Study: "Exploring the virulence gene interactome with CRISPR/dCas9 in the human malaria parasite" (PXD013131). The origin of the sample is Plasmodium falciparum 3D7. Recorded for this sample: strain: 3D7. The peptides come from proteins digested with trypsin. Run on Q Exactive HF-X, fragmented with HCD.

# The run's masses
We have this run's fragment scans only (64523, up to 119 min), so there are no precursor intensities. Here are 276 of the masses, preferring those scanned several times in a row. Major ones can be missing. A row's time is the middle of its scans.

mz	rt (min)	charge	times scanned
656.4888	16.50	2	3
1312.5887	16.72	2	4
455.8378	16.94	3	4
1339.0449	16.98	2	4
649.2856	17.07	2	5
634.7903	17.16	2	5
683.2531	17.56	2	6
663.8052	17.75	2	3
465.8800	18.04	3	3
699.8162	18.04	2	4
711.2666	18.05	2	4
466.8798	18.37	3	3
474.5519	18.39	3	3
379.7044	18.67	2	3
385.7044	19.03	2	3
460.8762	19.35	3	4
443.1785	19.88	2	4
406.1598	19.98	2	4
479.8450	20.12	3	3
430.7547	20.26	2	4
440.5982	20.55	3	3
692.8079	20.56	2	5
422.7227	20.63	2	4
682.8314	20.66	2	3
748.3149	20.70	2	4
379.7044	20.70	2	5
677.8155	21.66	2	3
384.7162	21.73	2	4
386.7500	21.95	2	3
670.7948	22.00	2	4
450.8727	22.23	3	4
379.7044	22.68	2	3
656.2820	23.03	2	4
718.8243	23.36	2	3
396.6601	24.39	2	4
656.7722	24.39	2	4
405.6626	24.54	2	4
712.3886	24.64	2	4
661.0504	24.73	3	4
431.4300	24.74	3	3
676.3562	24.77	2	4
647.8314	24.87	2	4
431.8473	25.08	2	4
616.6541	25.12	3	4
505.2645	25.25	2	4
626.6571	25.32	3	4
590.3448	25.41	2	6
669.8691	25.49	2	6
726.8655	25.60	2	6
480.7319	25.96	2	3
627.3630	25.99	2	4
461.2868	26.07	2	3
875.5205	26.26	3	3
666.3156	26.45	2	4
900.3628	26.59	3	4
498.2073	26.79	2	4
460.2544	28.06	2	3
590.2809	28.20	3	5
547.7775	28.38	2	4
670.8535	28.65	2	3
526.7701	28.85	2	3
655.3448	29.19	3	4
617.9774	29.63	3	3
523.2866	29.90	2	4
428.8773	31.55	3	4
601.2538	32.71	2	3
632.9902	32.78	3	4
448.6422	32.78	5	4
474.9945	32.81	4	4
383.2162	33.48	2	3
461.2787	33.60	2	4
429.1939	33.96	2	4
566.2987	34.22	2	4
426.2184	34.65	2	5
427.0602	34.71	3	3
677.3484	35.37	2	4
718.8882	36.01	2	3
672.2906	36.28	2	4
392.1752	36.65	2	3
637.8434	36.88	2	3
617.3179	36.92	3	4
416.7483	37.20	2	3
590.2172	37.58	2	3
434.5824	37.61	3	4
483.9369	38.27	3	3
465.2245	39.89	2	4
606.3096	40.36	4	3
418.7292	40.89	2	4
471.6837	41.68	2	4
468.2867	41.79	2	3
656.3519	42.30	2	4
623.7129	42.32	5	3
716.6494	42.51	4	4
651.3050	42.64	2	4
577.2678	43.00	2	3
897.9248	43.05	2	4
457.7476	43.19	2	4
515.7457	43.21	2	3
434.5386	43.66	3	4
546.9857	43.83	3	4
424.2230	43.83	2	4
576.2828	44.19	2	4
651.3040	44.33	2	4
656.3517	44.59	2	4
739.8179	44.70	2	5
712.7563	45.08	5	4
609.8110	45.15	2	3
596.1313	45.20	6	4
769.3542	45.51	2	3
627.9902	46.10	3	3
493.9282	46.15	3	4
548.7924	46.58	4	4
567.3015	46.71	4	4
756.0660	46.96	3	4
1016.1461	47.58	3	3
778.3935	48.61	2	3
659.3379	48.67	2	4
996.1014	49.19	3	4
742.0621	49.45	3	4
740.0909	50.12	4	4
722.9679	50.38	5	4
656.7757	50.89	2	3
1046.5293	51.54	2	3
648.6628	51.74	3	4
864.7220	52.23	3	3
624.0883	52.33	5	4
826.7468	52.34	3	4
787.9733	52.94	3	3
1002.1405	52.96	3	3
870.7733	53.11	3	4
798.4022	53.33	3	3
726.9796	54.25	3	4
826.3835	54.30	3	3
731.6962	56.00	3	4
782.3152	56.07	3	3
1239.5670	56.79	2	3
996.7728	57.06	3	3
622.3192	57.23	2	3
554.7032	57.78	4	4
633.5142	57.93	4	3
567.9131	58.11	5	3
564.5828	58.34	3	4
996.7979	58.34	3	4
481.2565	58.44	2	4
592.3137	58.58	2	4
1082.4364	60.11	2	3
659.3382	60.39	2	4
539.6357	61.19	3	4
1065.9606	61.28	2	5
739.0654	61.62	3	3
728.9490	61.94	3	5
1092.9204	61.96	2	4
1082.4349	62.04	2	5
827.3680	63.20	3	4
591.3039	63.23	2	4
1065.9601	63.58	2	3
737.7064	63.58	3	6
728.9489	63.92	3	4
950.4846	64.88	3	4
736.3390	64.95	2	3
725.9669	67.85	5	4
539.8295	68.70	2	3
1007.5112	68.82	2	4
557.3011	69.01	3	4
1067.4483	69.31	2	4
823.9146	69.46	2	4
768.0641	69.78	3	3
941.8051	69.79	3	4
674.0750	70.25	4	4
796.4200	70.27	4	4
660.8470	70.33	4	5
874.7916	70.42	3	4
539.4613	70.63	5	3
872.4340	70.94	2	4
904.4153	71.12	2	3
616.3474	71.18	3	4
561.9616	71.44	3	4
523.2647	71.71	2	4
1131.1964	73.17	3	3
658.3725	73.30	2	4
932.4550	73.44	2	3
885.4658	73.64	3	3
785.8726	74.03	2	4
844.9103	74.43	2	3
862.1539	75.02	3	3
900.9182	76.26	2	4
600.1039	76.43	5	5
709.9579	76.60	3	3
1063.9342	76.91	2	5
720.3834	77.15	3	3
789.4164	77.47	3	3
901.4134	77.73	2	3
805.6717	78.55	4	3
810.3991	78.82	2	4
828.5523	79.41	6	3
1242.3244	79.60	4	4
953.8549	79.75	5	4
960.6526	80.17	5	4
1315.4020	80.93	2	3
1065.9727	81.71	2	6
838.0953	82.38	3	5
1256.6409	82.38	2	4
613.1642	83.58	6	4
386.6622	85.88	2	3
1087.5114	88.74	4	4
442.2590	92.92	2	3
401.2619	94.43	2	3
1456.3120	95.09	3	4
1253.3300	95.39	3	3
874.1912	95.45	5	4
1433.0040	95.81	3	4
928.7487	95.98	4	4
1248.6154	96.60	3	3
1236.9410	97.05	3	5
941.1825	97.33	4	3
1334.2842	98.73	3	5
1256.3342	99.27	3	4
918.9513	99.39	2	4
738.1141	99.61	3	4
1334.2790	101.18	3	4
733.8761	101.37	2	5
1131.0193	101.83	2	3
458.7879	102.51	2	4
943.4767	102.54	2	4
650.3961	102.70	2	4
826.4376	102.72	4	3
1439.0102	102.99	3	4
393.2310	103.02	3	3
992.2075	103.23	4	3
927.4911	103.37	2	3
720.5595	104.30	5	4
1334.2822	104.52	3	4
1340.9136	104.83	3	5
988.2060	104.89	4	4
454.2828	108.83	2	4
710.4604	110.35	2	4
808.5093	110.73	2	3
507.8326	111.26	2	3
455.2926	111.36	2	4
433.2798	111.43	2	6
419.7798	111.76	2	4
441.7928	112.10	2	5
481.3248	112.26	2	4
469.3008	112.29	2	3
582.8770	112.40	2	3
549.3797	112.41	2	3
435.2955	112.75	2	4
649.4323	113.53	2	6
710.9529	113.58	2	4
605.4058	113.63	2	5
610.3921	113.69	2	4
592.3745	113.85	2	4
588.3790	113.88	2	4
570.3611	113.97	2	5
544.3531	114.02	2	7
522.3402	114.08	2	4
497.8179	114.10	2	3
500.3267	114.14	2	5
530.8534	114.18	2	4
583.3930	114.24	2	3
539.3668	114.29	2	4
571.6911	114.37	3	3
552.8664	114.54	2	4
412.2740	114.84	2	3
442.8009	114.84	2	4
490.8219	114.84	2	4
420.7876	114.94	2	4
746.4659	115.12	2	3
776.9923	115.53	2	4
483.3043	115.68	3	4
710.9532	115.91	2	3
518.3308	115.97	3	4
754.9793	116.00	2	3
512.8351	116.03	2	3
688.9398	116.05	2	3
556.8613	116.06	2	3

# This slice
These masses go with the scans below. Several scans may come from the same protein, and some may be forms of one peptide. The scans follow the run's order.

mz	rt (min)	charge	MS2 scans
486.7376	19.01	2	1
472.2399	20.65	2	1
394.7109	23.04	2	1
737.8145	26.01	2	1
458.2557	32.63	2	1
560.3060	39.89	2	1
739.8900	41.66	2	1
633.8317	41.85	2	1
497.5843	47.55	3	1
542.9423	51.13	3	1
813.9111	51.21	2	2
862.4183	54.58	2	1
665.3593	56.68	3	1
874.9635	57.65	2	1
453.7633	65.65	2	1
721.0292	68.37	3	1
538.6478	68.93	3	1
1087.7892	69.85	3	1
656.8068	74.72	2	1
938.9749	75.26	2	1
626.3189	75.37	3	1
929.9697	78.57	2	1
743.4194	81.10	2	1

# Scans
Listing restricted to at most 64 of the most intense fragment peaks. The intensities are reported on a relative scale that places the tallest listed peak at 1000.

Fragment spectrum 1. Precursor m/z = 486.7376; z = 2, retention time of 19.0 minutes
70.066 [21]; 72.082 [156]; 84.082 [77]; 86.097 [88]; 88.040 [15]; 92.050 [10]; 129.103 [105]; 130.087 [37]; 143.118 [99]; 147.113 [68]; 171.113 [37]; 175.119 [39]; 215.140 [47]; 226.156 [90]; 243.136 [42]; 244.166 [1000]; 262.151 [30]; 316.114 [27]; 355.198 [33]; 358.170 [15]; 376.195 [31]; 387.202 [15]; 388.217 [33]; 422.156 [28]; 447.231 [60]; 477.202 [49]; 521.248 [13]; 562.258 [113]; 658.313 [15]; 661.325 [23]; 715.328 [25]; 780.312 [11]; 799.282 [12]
Shortlist:
1. SGIGHNMTR, probability 85%
Labelled peaks: imm. L/I at 86.097, y1 at 175.119, y6 at 715.328, y5 at 658.313, y6²⁺ at 358.170, y4 at 521.248

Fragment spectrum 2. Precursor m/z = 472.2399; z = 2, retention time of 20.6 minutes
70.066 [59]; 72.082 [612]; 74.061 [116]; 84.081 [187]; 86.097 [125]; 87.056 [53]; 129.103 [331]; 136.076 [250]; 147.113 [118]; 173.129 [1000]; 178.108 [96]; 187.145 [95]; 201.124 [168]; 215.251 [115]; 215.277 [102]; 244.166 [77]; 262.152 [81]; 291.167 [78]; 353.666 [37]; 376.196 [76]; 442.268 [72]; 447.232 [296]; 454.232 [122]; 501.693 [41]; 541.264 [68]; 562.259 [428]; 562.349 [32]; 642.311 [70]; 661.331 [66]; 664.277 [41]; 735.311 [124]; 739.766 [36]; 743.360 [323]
Shortlist:
1. TVTTSYSGK, probability 99%
Labelled peaks: a2 at 173.129, imm. V at 72.082, y1-H2O at 129.103, y7 at 743.360, imm. Y at 136.076, imm. K-NH3 at 84.081, b2 at 201.124, y4 at 454.232, y1 at 147.113, a1 at 74.061, y3 at 291.167, y6 at 642.311, y5 at 541.264

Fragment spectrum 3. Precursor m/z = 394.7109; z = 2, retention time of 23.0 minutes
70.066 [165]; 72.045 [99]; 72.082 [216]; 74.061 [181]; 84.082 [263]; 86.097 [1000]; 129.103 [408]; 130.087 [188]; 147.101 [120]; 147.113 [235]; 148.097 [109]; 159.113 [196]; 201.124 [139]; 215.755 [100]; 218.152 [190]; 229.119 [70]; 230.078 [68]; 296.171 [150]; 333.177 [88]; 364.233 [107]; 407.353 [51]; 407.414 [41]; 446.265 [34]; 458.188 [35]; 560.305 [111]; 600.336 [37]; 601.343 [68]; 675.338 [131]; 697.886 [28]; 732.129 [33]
Shortlist:
1. LDNIDAK, probability 99%
Labelled peaks: imm. L/I at 86.097, y1-H2O at 129.103, imm. K-NH3 at 84.082, y1 at 147.113, y2 at 218.152, y1-NH3 at 130.087, a2 at 201.124, y6 at 675.338, y5 at 560.305, y3 at 333.177, b2 at 229.119, int. DN at 230.078, int. DNID at 458.188, y4 at 446.265

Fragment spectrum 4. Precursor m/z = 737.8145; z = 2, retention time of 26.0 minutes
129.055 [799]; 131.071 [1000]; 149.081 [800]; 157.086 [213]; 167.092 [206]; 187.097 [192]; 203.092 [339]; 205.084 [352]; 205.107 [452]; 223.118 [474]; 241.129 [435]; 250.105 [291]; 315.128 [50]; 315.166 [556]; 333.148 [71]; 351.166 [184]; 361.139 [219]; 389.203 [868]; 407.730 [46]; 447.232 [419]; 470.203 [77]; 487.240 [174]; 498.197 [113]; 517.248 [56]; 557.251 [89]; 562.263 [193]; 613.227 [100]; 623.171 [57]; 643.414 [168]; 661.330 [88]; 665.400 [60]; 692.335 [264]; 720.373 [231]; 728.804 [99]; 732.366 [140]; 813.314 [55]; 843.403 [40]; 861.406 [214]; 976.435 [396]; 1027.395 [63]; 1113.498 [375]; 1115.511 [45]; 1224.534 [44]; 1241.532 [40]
Shortlist: none found

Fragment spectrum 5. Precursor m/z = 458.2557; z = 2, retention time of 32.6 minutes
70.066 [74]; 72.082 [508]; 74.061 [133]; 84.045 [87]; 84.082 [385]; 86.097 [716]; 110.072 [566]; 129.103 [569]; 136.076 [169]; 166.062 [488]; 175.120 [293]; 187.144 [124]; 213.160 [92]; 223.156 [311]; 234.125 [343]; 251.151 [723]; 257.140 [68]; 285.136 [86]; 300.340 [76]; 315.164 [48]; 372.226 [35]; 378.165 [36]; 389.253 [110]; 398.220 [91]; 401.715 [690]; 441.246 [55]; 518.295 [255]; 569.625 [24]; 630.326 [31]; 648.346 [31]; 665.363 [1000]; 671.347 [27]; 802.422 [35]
Shortlist:
1. LHFETIR, probability 90%
2. LHFETLR, probability 5%
Mass alone cannot separate the I and L versions.
Labelled peaks, assuming the first: y5 at 665.363, b2 at 251.151, imm. L/I at 86.097, y6²⁺ at 401.715, imm. H at 110.072, a2 at 223.156, y1 at 175.120, y4 at 518.295, imm. T at 74.061, y3 at 389.253, b3 at 398.220, imm. E-H2O at 84.045, int. HF at 285.136, int. HF-CO at 257.140, int. FET at 378.165, y6 at 802.422, y3-NH3 at 372.226

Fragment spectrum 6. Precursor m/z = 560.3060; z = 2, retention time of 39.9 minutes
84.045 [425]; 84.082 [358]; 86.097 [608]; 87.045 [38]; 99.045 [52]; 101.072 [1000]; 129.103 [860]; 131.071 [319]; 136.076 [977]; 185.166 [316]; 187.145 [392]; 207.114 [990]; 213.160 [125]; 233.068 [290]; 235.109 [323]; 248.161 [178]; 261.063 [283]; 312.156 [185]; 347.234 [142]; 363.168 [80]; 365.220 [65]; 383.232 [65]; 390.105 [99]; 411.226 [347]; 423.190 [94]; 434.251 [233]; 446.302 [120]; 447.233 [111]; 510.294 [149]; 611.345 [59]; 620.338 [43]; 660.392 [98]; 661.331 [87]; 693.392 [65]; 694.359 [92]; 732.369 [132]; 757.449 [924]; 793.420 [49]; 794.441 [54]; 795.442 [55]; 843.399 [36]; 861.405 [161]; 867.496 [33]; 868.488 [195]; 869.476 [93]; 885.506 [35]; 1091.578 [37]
Shortlist:
1. AYQPVDVVTK, probability 99%
Labelled peaks: imm. Q at 101.072, a2 at 207.114, imm. Y at 136.076, y7 at 757.449, y1-H2O at 129.103, imm. Q-NH3 at 84.045, imm. K-NH3 at 84.082, int. PVDV at 411.226, b2 at 235.109, y8-H2O²⁺ at 434.251, y8-NH3 at 868.488, int. PVD at 312.156, y2 at 248.161, int. PVDVV at 510.294, y3 at 347.234, y4 at 446.302, y6 at 660.392, b3 at 363.168, int. PVDVVT at 611.345, y8 at 885.506, y8-H2O at 867.496

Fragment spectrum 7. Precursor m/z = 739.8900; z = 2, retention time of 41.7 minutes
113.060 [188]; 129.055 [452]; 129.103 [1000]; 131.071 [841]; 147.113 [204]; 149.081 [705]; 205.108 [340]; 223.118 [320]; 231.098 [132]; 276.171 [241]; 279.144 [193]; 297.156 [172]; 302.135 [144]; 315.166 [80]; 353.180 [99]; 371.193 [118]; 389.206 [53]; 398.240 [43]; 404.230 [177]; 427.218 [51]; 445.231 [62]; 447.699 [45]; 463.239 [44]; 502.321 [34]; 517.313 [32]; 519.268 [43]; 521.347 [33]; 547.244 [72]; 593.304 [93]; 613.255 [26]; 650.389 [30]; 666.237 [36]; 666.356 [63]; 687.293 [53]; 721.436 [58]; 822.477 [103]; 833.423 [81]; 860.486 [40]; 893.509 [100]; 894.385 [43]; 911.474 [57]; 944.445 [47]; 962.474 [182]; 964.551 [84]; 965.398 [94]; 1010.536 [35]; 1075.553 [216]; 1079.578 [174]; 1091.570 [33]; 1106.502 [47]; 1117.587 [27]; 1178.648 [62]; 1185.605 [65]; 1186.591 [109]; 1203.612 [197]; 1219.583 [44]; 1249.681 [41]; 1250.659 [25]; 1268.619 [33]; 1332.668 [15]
Shortlist:
1. FKQIEDSEEIIK, probability 99%
Labelled peaks: y1-H2O at 129.103, b2 at 276.171, y9 at 1075.553, y1 at 147.113, y10 at 1203.612, y8 at 962.474, b3 at 404.230, int. QIE at 371.193, y10-NH3 at 1186.591, int. QIE-H2O at 353.180, y10-H2O²⁺ at 593.304, y7 at 833.423, y10-H2O at 1185.605, y11²⁺ at 666.356, b9 at 1106.502, b10 at 1219.583, y4 at 502.321, b4 at 517.313, b11 at 1332.668

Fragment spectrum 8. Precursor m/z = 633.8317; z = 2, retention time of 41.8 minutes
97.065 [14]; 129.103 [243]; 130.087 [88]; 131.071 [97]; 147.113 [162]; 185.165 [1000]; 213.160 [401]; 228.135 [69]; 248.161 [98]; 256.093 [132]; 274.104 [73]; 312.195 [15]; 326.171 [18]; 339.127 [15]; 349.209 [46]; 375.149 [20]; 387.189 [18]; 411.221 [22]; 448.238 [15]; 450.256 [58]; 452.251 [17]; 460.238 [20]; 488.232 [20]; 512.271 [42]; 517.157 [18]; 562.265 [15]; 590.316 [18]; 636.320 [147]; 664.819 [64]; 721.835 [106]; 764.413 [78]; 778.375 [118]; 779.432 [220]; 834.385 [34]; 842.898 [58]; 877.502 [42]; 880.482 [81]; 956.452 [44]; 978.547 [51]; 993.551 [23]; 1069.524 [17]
Shortlist:
1. GTDLIDYQITK, probability 98%
Labelled peaks: y1-H2O at 129.103, y1 at 147.113, b3-H2O at 256.093, b7 at 778.375, y2 at 248.161, y1-NH3 at 130.087, y7 at 880.482, b3 at 274.104, y8 at 993.551, b4 at 387.189

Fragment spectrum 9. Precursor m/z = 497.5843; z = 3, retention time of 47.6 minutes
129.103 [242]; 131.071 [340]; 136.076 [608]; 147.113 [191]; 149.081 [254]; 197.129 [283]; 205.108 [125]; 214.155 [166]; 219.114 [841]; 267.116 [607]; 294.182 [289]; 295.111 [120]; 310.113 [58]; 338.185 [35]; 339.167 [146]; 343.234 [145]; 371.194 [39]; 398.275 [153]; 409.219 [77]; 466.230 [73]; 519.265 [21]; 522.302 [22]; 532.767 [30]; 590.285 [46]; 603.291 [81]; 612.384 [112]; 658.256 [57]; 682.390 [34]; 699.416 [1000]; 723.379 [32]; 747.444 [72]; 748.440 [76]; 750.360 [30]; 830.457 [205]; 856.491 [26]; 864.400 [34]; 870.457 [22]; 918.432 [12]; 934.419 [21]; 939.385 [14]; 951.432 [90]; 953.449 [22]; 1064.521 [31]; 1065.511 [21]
Shortlist:
1. QINALSNFHGDFK, probability 99%
Labelled peaks: y2 at 294.182, y1-H2O at 129.103, y1 at 147.113, a2 at 214.155, b3-NH3 at 339.167, y3²⁺ at 205.108, y8 at 951.432, y5 at 603.291, b4-H2O at 409.219, y4 at 466.230, int. HGD at 310.113, b11-H2O²⁺ at 590.285, b3-H2O at 338.185, y7 at 864.400, b7-H2O at 723.379, y9 at 1064.521, y9²⁺ at 532.767, y6 at 750.360, b5-H2O at 522.302, b8-H2O at 870.457, y8-NH3 at 934.419, b10-NH3 at 1065.511

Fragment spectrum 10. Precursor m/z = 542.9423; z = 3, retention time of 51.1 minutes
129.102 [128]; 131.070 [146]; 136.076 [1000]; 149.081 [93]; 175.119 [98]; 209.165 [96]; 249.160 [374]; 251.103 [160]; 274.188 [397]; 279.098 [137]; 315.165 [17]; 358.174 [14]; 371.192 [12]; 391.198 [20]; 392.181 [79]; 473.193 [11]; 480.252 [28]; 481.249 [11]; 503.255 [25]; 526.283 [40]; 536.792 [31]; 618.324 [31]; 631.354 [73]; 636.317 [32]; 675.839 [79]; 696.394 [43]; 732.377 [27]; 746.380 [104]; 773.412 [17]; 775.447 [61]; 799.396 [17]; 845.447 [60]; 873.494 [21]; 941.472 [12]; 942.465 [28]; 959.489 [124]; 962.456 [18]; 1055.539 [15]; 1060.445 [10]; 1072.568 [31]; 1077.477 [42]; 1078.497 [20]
Shortlist:
1. YLDYLNVDKNDVR, probability 99%
Labelled peaks: imm. Y at 136.076, y2 at 274.188, a2 at 249.160, int. DY-CO at 251.103, int. DY at 279.098, y8 at 959.489, y6 at 746.380, y1 at 175.119, y11²⁺ at 675.839, b3 at 392.181, y5 at 631.354, y7 at 845.447, y9 at 1072.568, y9²⁺ at 536.792, y10²⁺ at 618.324, y8²⁺ at 480.252, y8-NH3 at 942.465, y12²⁺ at 732.377, y4 at 503.255, int. YLN at 391.198, y9-NH3 at 1055.539, int. DKN at 358.174, y8-H2O at 941.472

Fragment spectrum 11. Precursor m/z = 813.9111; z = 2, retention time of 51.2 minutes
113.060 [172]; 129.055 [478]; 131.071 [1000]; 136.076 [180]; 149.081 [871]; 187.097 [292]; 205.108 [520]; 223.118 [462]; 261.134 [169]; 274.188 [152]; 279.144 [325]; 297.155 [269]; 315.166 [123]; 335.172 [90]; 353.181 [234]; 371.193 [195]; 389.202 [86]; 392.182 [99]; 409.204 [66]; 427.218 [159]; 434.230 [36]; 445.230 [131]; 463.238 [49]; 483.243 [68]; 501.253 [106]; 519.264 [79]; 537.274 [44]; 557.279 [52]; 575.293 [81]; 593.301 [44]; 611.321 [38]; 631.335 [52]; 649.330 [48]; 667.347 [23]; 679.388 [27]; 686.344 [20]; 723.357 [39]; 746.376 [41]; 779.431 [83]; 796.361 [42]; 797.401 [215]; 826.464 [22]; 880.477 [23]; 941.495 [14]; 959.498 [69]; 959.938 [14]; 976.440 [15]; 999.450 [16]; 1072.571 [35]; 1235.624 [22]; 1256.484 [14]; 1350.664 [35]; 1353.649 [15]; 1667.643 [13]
The same neutral mass as scan 10, at another charge and at about the same time. Recurring here: scan 10's b3, y2, y6, y8 and y9.
Shortlist:
1. YLDYLNVDKNDVR, probability 90%
Labelled peaks: imm. Y at 136.076, y2 at 274.188, b3 at 392.182, y8 at 959.498, y6 at 746.376, y11 at 1350.664, y9 at 1072.571, y10 at 1235.624, b11 at 1353.649, y8-H2O at 941.495

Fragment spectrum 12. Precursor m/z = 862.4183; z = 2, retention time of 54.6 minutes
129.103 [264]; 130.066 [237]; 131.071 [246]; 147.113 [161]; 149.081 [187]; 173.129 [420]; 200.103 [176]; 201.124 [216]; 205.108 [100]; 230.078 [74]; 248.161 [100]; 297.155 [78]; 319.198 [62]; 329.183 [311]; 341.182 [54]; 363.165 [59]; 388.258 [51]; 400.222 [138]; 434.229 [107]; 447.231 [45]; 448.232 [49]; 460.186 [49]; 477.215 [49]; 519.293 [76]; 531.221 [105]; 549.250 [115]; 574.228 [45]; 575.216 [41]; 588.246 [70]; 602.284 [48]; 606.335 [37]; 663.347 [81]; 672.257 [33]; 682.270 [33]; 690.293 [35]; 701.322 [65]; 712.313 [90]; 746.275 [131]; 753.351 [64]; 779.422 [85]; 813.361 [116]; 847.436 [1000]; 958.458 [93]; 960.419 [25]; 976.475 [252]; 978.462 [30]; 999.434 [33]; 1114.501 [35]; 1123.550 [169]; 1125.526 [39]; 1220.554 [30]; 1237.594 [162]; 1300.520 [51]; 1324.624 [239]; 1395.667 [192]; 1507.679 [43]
Shortlist:
1. SIQASNFEPSGSMQLK, probability 99%
Labelled peaks: y8 at 847.436, a2 at 173.129, b3 at 329.183, y1-H2O at 129.103, y9 at 976.475, y12 at 1324.624, b2 at 201.124, y13 at 1395.667, int. QA at 200.103, y10 at 1123.550, y11 at 1237.594, y1 at 147.113, b4 at 400.222, y9-H2O at 958.458, y6 at 663.347, y4 at 519.293, int. PSGSMQ at 588.246, y14-H2O²⁺ at 753.351, y3 at 388.258, int. PSGSM at 460.186, y5 at 606.335, y11-NH3 at 1220.554

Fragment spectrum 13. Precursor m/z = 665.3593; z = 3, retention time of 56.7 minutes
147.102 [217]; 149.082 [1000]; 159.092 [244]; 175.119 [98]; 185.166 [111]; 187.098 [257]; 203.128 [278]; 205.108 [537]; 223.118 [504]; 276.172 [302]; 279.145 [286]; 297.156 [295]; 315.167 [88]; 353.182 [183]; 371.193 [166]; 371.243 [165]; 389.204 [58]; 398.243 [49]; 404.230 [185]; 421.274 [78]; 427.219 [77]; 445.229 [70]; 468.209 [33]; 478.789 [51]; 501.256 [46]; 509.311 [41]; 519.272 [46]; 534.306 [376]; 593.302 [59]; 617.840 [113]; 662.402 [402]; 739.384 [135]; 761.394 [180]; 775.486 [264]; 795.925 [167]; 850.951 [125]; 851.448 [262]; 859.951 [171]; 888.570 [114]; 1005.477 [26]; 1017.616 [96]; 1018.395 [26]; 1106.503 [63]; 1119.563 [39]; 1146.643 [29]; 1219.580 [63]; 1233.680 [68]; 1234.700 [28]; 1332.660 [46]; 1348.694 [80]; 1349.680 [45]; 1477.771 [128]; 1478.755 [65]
Compared with scan 7, this peptide measures about 515.29 Da heavier. The peaks in common include that scan's b2, b3, b9, b10 and b11. Shifted by that mass: scan 7's y1 to 662.402 (y5 here), y4 to 1017.616 (y8 here), y8 to 1477.771 (y12 here).
Shortlist:
1. FKQIEDSEEIIKYVPR, probability 99%
Labelled peaks: y5 at 662.402, y4 at 534.306, b2 at 276.172, y6 at 775.486, y14-NH3²⁺ at 851.448, b3 at 404.230, int. QIE-H2O at 353.182, b6 at 761.394, y14²⁺ at 859.951, y13²⁺ at 795.925, int. QIE at 371.193, y3 at 371.243, y12²⁺ at 739.384, y12 at 1477.771, y14-H2O²⁺ at 850.951, y7 at 888.570, y1 at 175.119, y8 at 1017.616, b5-NH3²⁺ at 315.167, y10 at 1233.680, b9 at 1106.503, b10 at 1219.580, b11 at 1332.660, y8²⁺ at 509.311, y9 at 1146.643

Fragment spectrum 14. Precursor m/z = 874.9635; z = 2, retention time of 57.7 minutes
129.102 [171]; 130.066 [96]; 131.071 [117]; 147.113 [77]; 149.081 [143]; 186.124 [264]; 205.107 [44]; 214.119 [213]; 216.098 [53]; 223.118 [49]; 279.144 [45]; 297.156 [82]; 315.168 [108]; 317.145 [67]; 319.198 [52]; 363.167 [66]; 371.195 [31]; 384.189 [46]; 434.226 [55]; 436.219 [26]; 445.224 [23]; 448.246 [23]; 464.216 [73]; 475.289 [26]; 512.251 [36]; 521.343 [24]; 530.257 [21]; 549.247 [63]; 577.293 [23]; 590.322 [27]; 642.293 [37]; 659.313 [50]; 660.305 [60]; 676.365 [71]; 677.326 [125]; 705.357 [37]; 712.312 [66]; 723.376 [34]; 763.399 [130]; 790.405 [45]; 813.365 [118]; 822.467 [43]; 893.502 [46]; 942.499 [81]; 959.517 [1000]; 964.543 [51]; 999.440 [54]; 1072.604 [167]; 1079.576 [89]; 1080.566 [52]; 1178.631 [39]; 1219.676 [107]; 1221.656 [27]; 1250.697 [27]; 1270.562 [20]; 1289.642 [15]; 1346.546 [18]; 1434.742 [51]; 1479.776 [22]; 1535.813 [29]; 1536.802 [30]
Shortlist:
1. NVTSQFIPVSSNNTLK, probability 99%
Labelled peaks: y9 at 959.517, a2 at 186.124, b2 at 214.119, y1-H2O at 129.102, y10 at 1072.604, y7 at 763.399, b6 at 677.326, b3 at 315.168, y11 at 1219.676, b3-H2O at 297.156, y9-NH3 at 942.499, y1 at 147.113, int. TSQF at 464.216, y6 at 676.365, int. TSQ at 317.145, int. SQF at 363.167, b6-NH3 at 660.305, int. SQ at 216.098, b6-H2O at 659.313, b4-H2O at 384.189, b7 at 790.405, b5-H2O at 512.251, int. PVSS at 371.195, y14 at 1535.813, y4 at 475.289, b5 at 530.257

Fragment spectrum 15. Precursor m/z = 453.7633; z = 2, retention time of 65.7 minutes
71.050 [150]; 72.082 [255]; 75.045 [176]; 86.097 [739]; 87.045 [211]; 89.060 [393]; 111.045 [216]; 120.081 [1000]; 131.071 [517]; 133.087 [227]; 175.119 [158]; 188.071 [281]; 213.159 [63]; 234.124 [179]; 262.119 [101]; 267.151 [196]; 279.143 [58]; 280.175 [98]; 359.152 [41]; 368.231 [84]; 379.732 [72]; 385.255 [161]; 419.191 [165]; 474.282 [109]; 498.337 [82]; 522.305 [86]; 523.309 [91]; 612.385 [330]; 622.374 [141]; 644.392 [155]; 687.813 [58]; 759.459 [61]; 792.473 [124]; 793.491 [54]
Shortlist:
1. FFNIPLR, probability 98%
Labelled peaks: imm. F at 120.081, imm. L/I at 86.097, y5 at 612.385, a2 at 267.151, int. FN-CO at 234.124, y3 at 385.255, y1 at 175.119, int. FN at 262.119, y3-NH3 at 368.231, y4 at 498.337, y6 at 759.459

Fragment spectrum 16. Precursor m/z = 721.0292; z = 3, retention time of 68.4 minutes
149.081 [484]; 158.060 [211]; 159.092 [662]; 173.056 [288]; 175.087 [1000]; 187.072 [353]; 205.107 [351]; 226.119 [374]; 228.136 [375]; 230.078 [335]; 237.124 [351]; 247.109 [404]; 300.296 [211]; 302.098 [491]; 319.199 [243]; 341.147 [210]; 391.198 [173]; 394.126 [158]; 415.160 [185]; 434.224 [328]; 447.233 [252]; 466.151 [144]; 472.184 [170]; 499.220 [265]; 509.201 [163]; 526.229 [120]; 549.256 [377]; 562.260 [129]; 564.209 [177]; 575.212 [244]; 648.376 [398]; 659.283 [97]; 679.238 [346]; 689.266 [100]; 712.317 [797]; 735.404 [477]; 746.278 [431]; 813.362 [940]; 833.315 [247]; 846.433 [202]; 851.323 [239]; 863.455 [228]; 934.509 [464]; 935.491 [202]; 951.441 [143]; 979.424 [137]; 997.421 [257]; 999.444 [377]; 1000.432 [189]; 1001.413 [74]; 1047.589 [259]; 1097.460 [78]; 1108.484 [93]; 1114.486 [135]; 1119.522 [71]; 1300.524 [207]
Shortlist:
1. INYFNQNGYLAQSPQLYK, probability 90%
Labelled peaks: y6 at 735.404, y8 at 934.509, y5 at 648.376, b2 at 228.136, y9 at 1047.589, y7 at 863.455, y7-NH3 at 846.433, b3 at 391.198, b8 at 951.441, b9 at 1114.486, b9-NH3 at 1097.460

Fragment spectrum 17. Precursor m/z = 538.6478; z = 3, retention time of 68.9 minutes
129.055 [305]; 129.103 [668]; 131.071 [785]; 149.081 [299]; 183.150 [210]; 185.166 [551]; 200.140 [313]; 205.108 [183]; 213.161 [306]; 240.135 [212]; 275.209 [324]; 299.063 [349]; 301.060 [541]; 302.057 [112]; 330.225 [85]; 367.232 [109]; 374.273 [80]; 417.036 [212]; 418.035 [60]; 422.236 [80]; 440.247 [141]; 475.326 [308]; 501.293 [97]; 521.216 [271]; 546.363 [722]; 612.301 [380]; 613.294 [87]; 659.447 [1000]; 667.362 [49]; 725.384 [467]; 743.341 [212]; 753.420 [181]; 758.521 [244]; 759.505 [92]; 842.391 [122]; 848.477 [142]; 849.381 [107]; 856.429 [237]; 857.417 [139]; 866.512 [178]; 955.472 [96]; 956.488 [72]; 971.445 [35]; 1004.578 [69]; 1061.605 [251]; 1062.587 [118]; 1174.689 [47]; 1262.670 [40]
Shortlist:
1. LPAASLGDMVLATVKK, probability 99%
Labelled peaks: y6 at 659.447, y5 at 546.363, y1-H2O at 129.103, b8 at 725.384, y2 at 275.209, y4 at 475.326, y10 at 1061.605, y7 at 758.521, b9 at 856.429, int. PAA at 240.135, a2 at 183.150, b5 at 440.247, y6²⁺ at 330.225, b5-H2O at 422.236, y3 at 374.273, y9 at 1004.578, y11 at 1174.689

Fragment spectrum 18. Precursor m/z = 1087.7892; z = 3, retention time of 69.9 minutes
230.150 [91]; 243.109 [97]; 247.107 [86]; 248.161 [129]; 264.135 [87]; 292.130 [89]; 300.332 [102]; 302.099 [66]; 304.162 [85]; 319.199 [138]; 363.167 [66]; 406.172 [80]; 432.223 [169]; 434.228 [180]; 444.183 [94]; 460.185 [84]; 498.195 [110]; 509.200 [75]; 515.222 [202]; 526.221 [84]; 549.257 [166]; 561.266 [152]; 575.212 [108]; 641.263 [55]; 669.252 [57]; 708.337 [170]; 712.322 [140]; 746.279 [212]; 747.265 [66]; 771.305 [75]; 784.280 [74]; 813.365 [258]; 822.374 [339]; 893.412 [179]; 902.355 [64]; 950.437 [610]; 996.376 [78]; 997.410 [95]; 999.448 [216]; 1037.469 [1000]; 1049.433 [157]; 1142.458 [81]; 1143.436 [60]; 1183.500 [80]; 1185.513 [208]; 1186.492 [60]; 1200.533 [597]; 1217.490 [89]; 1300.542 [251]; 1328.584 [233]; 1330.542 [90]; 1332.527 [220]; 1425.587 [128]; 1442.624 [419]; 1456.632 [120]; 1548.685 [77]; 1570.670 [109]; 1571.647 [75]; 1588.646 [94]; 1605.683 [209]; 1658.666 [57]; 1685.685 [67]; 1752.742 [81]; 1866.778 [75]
Shortlist:
1. SQNNASGENFSQMNFYNQYSGANFEQER, probability 99%
Labelled peaks: y9 at 1037.469, y8 at 950.437, y10 at 1200.533, y12 at 1442.624, y6 at 822.374, y11 at 1328.584, y13 at 1605.683, b5 at 515.222, y7 at 893.412, y5 at 708.337, y3 at 432.223, b10 at 1049.433, y4 at 561.266, y12-NH3 at 1425.587, b5-NH3 at 498.195, int. QN at 243.109, b4 at 444.183, y13-NH3 at 1588.646, y22²⁺ at 1330.542, int. QY at 292.130, int. QY-CO at 264.135, y2 at 304.162, y14 at 1752.742, y10-NH3 at 1183.500, int. YNQ at 406.172, y15 at 1866.778, b8-NH3 at 771.305, int. FSQ at 363.167, b9 at 902.355, b7-H2O at 641.263

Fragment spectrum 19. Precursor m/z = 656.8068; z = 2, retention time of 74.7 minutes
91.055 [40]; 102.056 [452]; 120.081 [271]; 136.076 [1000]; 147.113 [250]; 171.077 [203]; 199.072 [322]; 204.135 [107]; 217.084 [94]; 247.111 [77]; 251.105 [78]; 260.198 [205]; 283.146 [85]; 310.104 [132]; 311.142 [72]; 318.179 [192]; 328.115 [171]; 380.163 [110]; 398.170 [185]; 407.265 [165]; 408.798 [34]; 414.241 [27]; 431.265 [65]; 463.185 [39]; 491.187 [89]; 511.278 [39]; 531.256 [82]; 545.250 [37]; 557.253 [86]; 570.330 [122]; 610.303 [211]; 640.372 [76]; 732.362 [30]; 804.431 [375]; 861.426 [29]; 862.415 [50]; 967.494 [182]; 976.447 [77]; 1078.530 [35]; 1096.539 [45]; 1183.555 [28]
Shortlist:
1. ESEYFSYFLK, probability 99%
Labelled peaks: imm. Y at 136.076, a1 at 102.056, y6 at 804.431, b2-H2O at 199.072, imm. F at 120.081, y1 at 147.113, y2 at 260.198, int. YFS at 398.170, y7 at 967.494, b3-H2O at 328.115, y3 at 407.265, y4 at 570.330, int. YFS-H2O at 380.163, b2 at 217.084, int. YF-CO at 283.146, int. SY at 251.105, int. YF at 311.142, y8 at 1096.539, y8-H2O at 1078.530

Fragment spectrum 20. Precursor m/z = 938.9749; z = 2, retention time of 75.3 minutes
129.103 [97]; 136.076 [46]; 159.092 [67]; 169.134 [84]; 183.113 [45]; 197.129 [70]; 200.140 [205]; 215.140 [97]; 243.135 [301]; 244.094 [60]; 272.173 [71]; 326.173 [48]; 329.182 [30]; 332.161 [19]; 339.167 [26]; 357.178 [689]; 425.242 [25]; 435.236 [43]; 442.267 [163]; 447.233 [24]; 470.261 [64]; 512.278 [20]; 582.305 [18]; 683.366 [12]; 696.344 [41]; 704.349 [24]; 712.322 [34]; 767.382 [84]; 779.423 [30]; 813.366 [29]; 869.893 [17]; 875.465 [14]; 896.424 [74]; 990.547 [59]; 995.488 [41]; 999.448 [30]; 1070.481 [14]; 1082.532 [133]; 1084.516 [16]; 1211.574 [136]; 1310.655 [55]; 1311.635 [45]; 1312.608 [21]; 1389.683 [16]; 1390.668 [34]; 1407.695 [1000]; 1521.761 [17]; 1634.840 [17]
Shortlist:
1. LENIPVESVEANFYPR, probability 99%
Labelled peaks: y12 at 1407.695, b3 at 357.178, b2 at 243.135, a4 at 442.267, y10 at 1211.574, y9 at 1082.532, a2 at 215.140, y6 at 767.382, int. PV-CO at 169.134, y7 at 896.424, y2 at 272.173, int. PV at 197.129, b4 at 470.261, int. EN at 244.094, y11 at 1310.655, int. PVE at 326.173, imm. Y at 136.076, y3 at 435.236, y5 at 696.344, y8 at 995.488, y12-NH3 at 1390.668, a3 at 329.182, b3-H2O at 339.167, y12²⁺ at 704.349, y4 at 582.305, y14 at 1634.840, y12-H2O at 1389.683

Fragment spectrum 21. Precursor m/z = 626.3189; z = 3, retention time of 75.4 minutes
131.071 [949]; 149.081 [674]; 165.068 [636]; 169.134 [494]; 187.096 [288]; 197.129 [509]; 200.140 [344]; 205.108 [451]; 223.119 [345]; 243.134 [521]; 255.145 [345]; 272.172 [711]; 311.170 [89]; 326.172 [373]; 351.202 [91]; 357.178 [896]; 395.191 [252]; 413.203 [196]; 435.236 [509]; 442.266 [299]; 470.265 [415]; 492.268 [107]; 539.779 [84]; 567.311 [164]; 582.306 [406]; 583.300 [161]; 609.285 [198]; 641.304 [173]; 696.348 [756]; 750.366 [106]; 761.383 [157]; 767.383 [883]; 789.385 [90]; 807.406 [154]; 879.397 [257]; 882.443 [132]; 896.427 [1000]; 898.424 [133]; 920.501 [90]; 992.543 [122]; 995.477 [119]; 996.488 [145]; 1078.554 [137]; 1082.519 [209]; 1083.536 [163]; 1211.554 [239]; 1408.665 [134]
The same neutral mass as scan 20, at another charge and at about the same time. Shared peaks include that scan's y2, y3, y4, y5, y6, y7, y9 and y10.
Shortlist:
1. LENIPVESVEANFYPR, probability 99%
Labelled peaks: y7 at 896.427, b3 at 357.178, y6 at 767.383, y5 at 696.348, y2 at 272.172, b2 at 243.134, int. PV at 197.129, y3 at 435.236, int. PV-CO at 169.134, b4 at 470.265, y4 at 582.306, int. PVE at 326.172, y2-NH3 at 255.145, a4 at 442.266, y7-NH3 at 879.397, y10 at 1211.554, y9 at 1082.519, int. PVES at 413.203, b5 at 567.311, b8 at 882.443, y6-NH3 at 750.366

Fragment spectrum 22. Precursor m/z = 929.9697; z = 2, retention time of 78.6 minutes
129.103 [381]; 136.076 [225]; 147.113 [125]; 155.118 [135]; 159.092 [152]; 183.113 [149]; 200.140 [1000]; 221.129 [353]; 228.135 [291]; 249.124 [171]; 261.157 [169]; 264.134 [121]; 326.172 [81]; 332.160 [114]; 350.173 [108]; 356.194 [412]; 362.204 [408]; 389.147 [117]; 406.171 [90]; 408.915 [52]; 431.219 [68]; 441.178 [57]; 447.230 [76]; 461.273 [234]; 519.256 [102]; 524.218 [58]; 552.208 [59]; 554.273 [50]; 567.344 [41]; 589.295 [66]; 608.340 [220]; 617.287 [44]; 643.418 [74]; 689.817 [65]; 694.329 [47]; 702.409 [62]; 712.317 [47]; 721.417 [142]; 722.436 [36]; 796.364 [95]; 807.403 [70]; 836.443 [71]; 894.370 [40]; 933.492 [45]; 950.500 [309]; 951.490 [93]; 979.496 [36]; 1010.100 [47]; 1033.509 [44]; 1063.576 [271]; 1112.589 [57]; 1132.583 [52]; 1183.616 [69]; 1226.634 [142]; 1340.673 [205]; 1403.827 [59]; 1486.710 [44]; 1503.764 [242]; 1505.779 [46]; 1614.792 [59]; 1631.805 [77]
Shortlist:
1. NIQYNYINDLFVTNK, probability 99%
Labelled peaks: a2 at 200.140, b3 at 356.194, y3 at 362.204, y1-H2O at 129.103, y8 at 950.500, b2 at 228.135, y9 at 1063.576, y12 at 1503.764, y4 at 461.273, imm. Y at 136.076, y5 at 608.340, y11 at 1340.673, y2 at 261.157, y6 at 721.417, y10 at 1226.634, y1 at 147.113, b4 at 519.256, b6 at 796.364, int. QYN at 406.171, y13 at 1631.805, y7 at 836.443, y13-H2O²⁺ at 807.403, y13-NH3 at 1614.792, int. YNY at 441.178, y12-NH3 at 1486.710

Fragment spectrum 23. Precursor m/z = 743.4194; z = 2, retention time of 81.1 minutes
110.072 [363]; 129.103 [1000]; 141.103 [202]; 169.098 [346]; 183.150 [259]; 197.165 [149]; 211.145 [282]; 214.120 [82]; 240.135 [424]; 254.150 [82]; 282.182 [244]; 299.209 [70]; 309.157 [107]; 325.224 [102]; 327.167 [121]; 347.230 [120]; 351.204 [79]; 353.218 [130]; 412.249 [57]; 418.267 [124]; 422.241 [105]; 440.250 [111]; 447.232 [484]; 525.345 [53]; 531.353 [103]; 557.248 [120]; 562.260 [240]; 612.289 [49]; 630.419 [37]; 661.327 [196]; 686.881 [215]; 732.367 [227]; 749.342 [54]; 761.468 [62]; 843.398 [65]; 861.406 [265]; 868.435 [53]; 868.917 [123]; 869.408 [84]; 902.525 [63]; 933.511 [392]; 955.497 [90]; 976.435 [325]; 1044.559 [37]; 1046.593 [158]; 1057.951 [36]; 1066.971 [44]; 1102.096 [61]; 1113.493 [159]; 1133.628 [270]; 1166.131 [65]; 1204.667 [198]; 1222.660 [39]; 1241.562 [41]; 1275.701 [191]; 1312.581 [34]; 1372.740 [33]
Compared with scan 17, the neutral mass is about 128.10 Da lighter. The peaks in common include that scan's b5. Moved by the same mass: that scan's y4 to 347.230 (y3 here), y5 to 418.267 (y4 here), y6 to 531.353 (y5 here), y7 to 630.419 (y6 here), y10 to 933.511 (y9 here).
Shortlist:
1. LPAASLGDMVLATVK, probability 99%
Labelled peaks: y1-H2O at 129.103, int. PAA at 240.135, y9 at 933.511, b2 at 211.145, y11 at 1133.628, a2 at 183.150, b3 at 282.182, y14²⁺ at 686.881, y12 at 1204.667, y13 at 1275.701, y10 at 1046.593, b4 at 353.218, y4 at 418.267, int. PAAS at 327.167, y3 at 347.230, b5 at 440.250, b5-H2O at 422.241, y5 at 531.353, a4 at 325.224, b10 at 955.497, y7 at 761.468, b13-H2O at 1222.660, y6 at 630.419

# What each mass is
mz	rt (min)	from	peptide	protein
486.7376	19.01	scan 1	SGIGHNMTR	VAPB
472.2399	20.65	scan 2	TVTTSYSGK	glutamate--tRNA ligase (Q8IDK7)
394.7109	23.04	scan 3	LDNIDAK	Inner membrane complex protein 1c, putative (Q8IK01)
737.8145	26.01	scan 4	unknown	-
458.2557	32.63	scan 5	LHFETIR	Serine repeat antigen 7 (O96163)
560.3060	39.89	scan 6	AYQPVDVVTK	Inner membrane complex protein 1c, putative (Q8IK01)
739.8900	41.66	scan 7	FKQIEDSEEIIK	Inner membrane complex protein 1c, putative (Q8IK01)
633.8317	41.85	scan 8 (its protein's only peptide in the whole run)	GTDLIDYQITK	Duffy binding-like merozoite surface protein (Q8IJ52) (rests on one peptide)
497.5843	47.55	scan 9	QINALSNFHGDFK	glutamate--tRNA ligase (Q8IDK7)
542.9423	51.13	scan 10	YLDYLNVDKNDVR	Alkaline phosphatase, putative (Q8I328)
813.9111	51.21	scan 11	YLDYLNVDKNDVR	Alkaline phosphatase, putative (Q8I328)
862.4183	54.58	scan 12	SIQASNFEPSGSMQLK	Inner membrane complex protein 1c, putative (Q8IK01)
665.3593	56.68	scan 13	FKQIEDSEEIIKYVPR	Inner membrane complex protein 1c, putative (Q8IK01)
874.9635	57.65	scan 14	NVTSQFIPVSSNNTLK	Protein transport protein Sec24A (C0H5J6)
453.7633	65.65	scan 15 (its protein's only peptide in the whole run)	FFNIPLR	Asparagine-rich protein, putative (Q8I5A3) (rests on one peptide)
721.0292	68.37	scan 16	INYFNQNGYLAQSPQLYK	aspartate--tRNA ligase (Q8I2B1)
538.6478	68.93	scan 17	LPAASLGDMVLATVKK	60S ribosomal protein L23, putative (Q8IE09)
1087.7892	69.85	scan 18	SQNNASGENFSQMNFYNQYSGANFEQER	Inner membrane complex protein 1c, putative (Q8IK01)
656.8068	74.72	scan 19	ESEYFSYFLK	Serine repeat antigen 7 (O96163)
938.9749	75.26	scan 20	LENIPVESVEANFYPR	Protein transport protein Sec24A (C0H5J6)
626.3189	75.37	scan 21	LENIPVESVEANFYPR	Protein transport protein Sec24A (C0H5J6)
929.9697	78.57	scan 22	NIQYNYINDLFVTNK	Uncharacterized protein (Q8IKN7)
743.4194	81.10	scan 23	LPAASLGDMVLATVK	60S ribosomal protein L23, putative (Q8IE09)

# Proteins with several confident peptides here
- Scans 2 and 9: 2 peptides of glutamate--tRNA ligase (PF3D7_1349200, Q8IDK7). These scans cover residues 294-302 and 704-716 of its 863 residues.
- Scans 3, 6, 7, 12, 13 and 18: 6 peptides of Inner membrane complex protein 1c, putative (PF3D7_1003600, Q8IK01). These scans cover residues 14-20, 34-43, 140-155 and 220-263 of its 281 residues.
- Scans 5 and 19: 2 peptides of Serine repeat antigen 7 (PF3D7_0207400, O96163). These scans cover residues 559-565 and 791-800 of its 946 residues.
- Scans 14, 20 and 21: 2 peptides of Protein transport protein Sec24A (PF3D7_1361100, C0H5J6). These scans cover residues 122-137 and 757-772 of its 940 residues.
- Scans 17 and 23: 2 peptides of 60S ribosomal protein L23, putative (PF3D7_1331800, Q8IE09). These scans cover residues 51-66 of its 139 residues.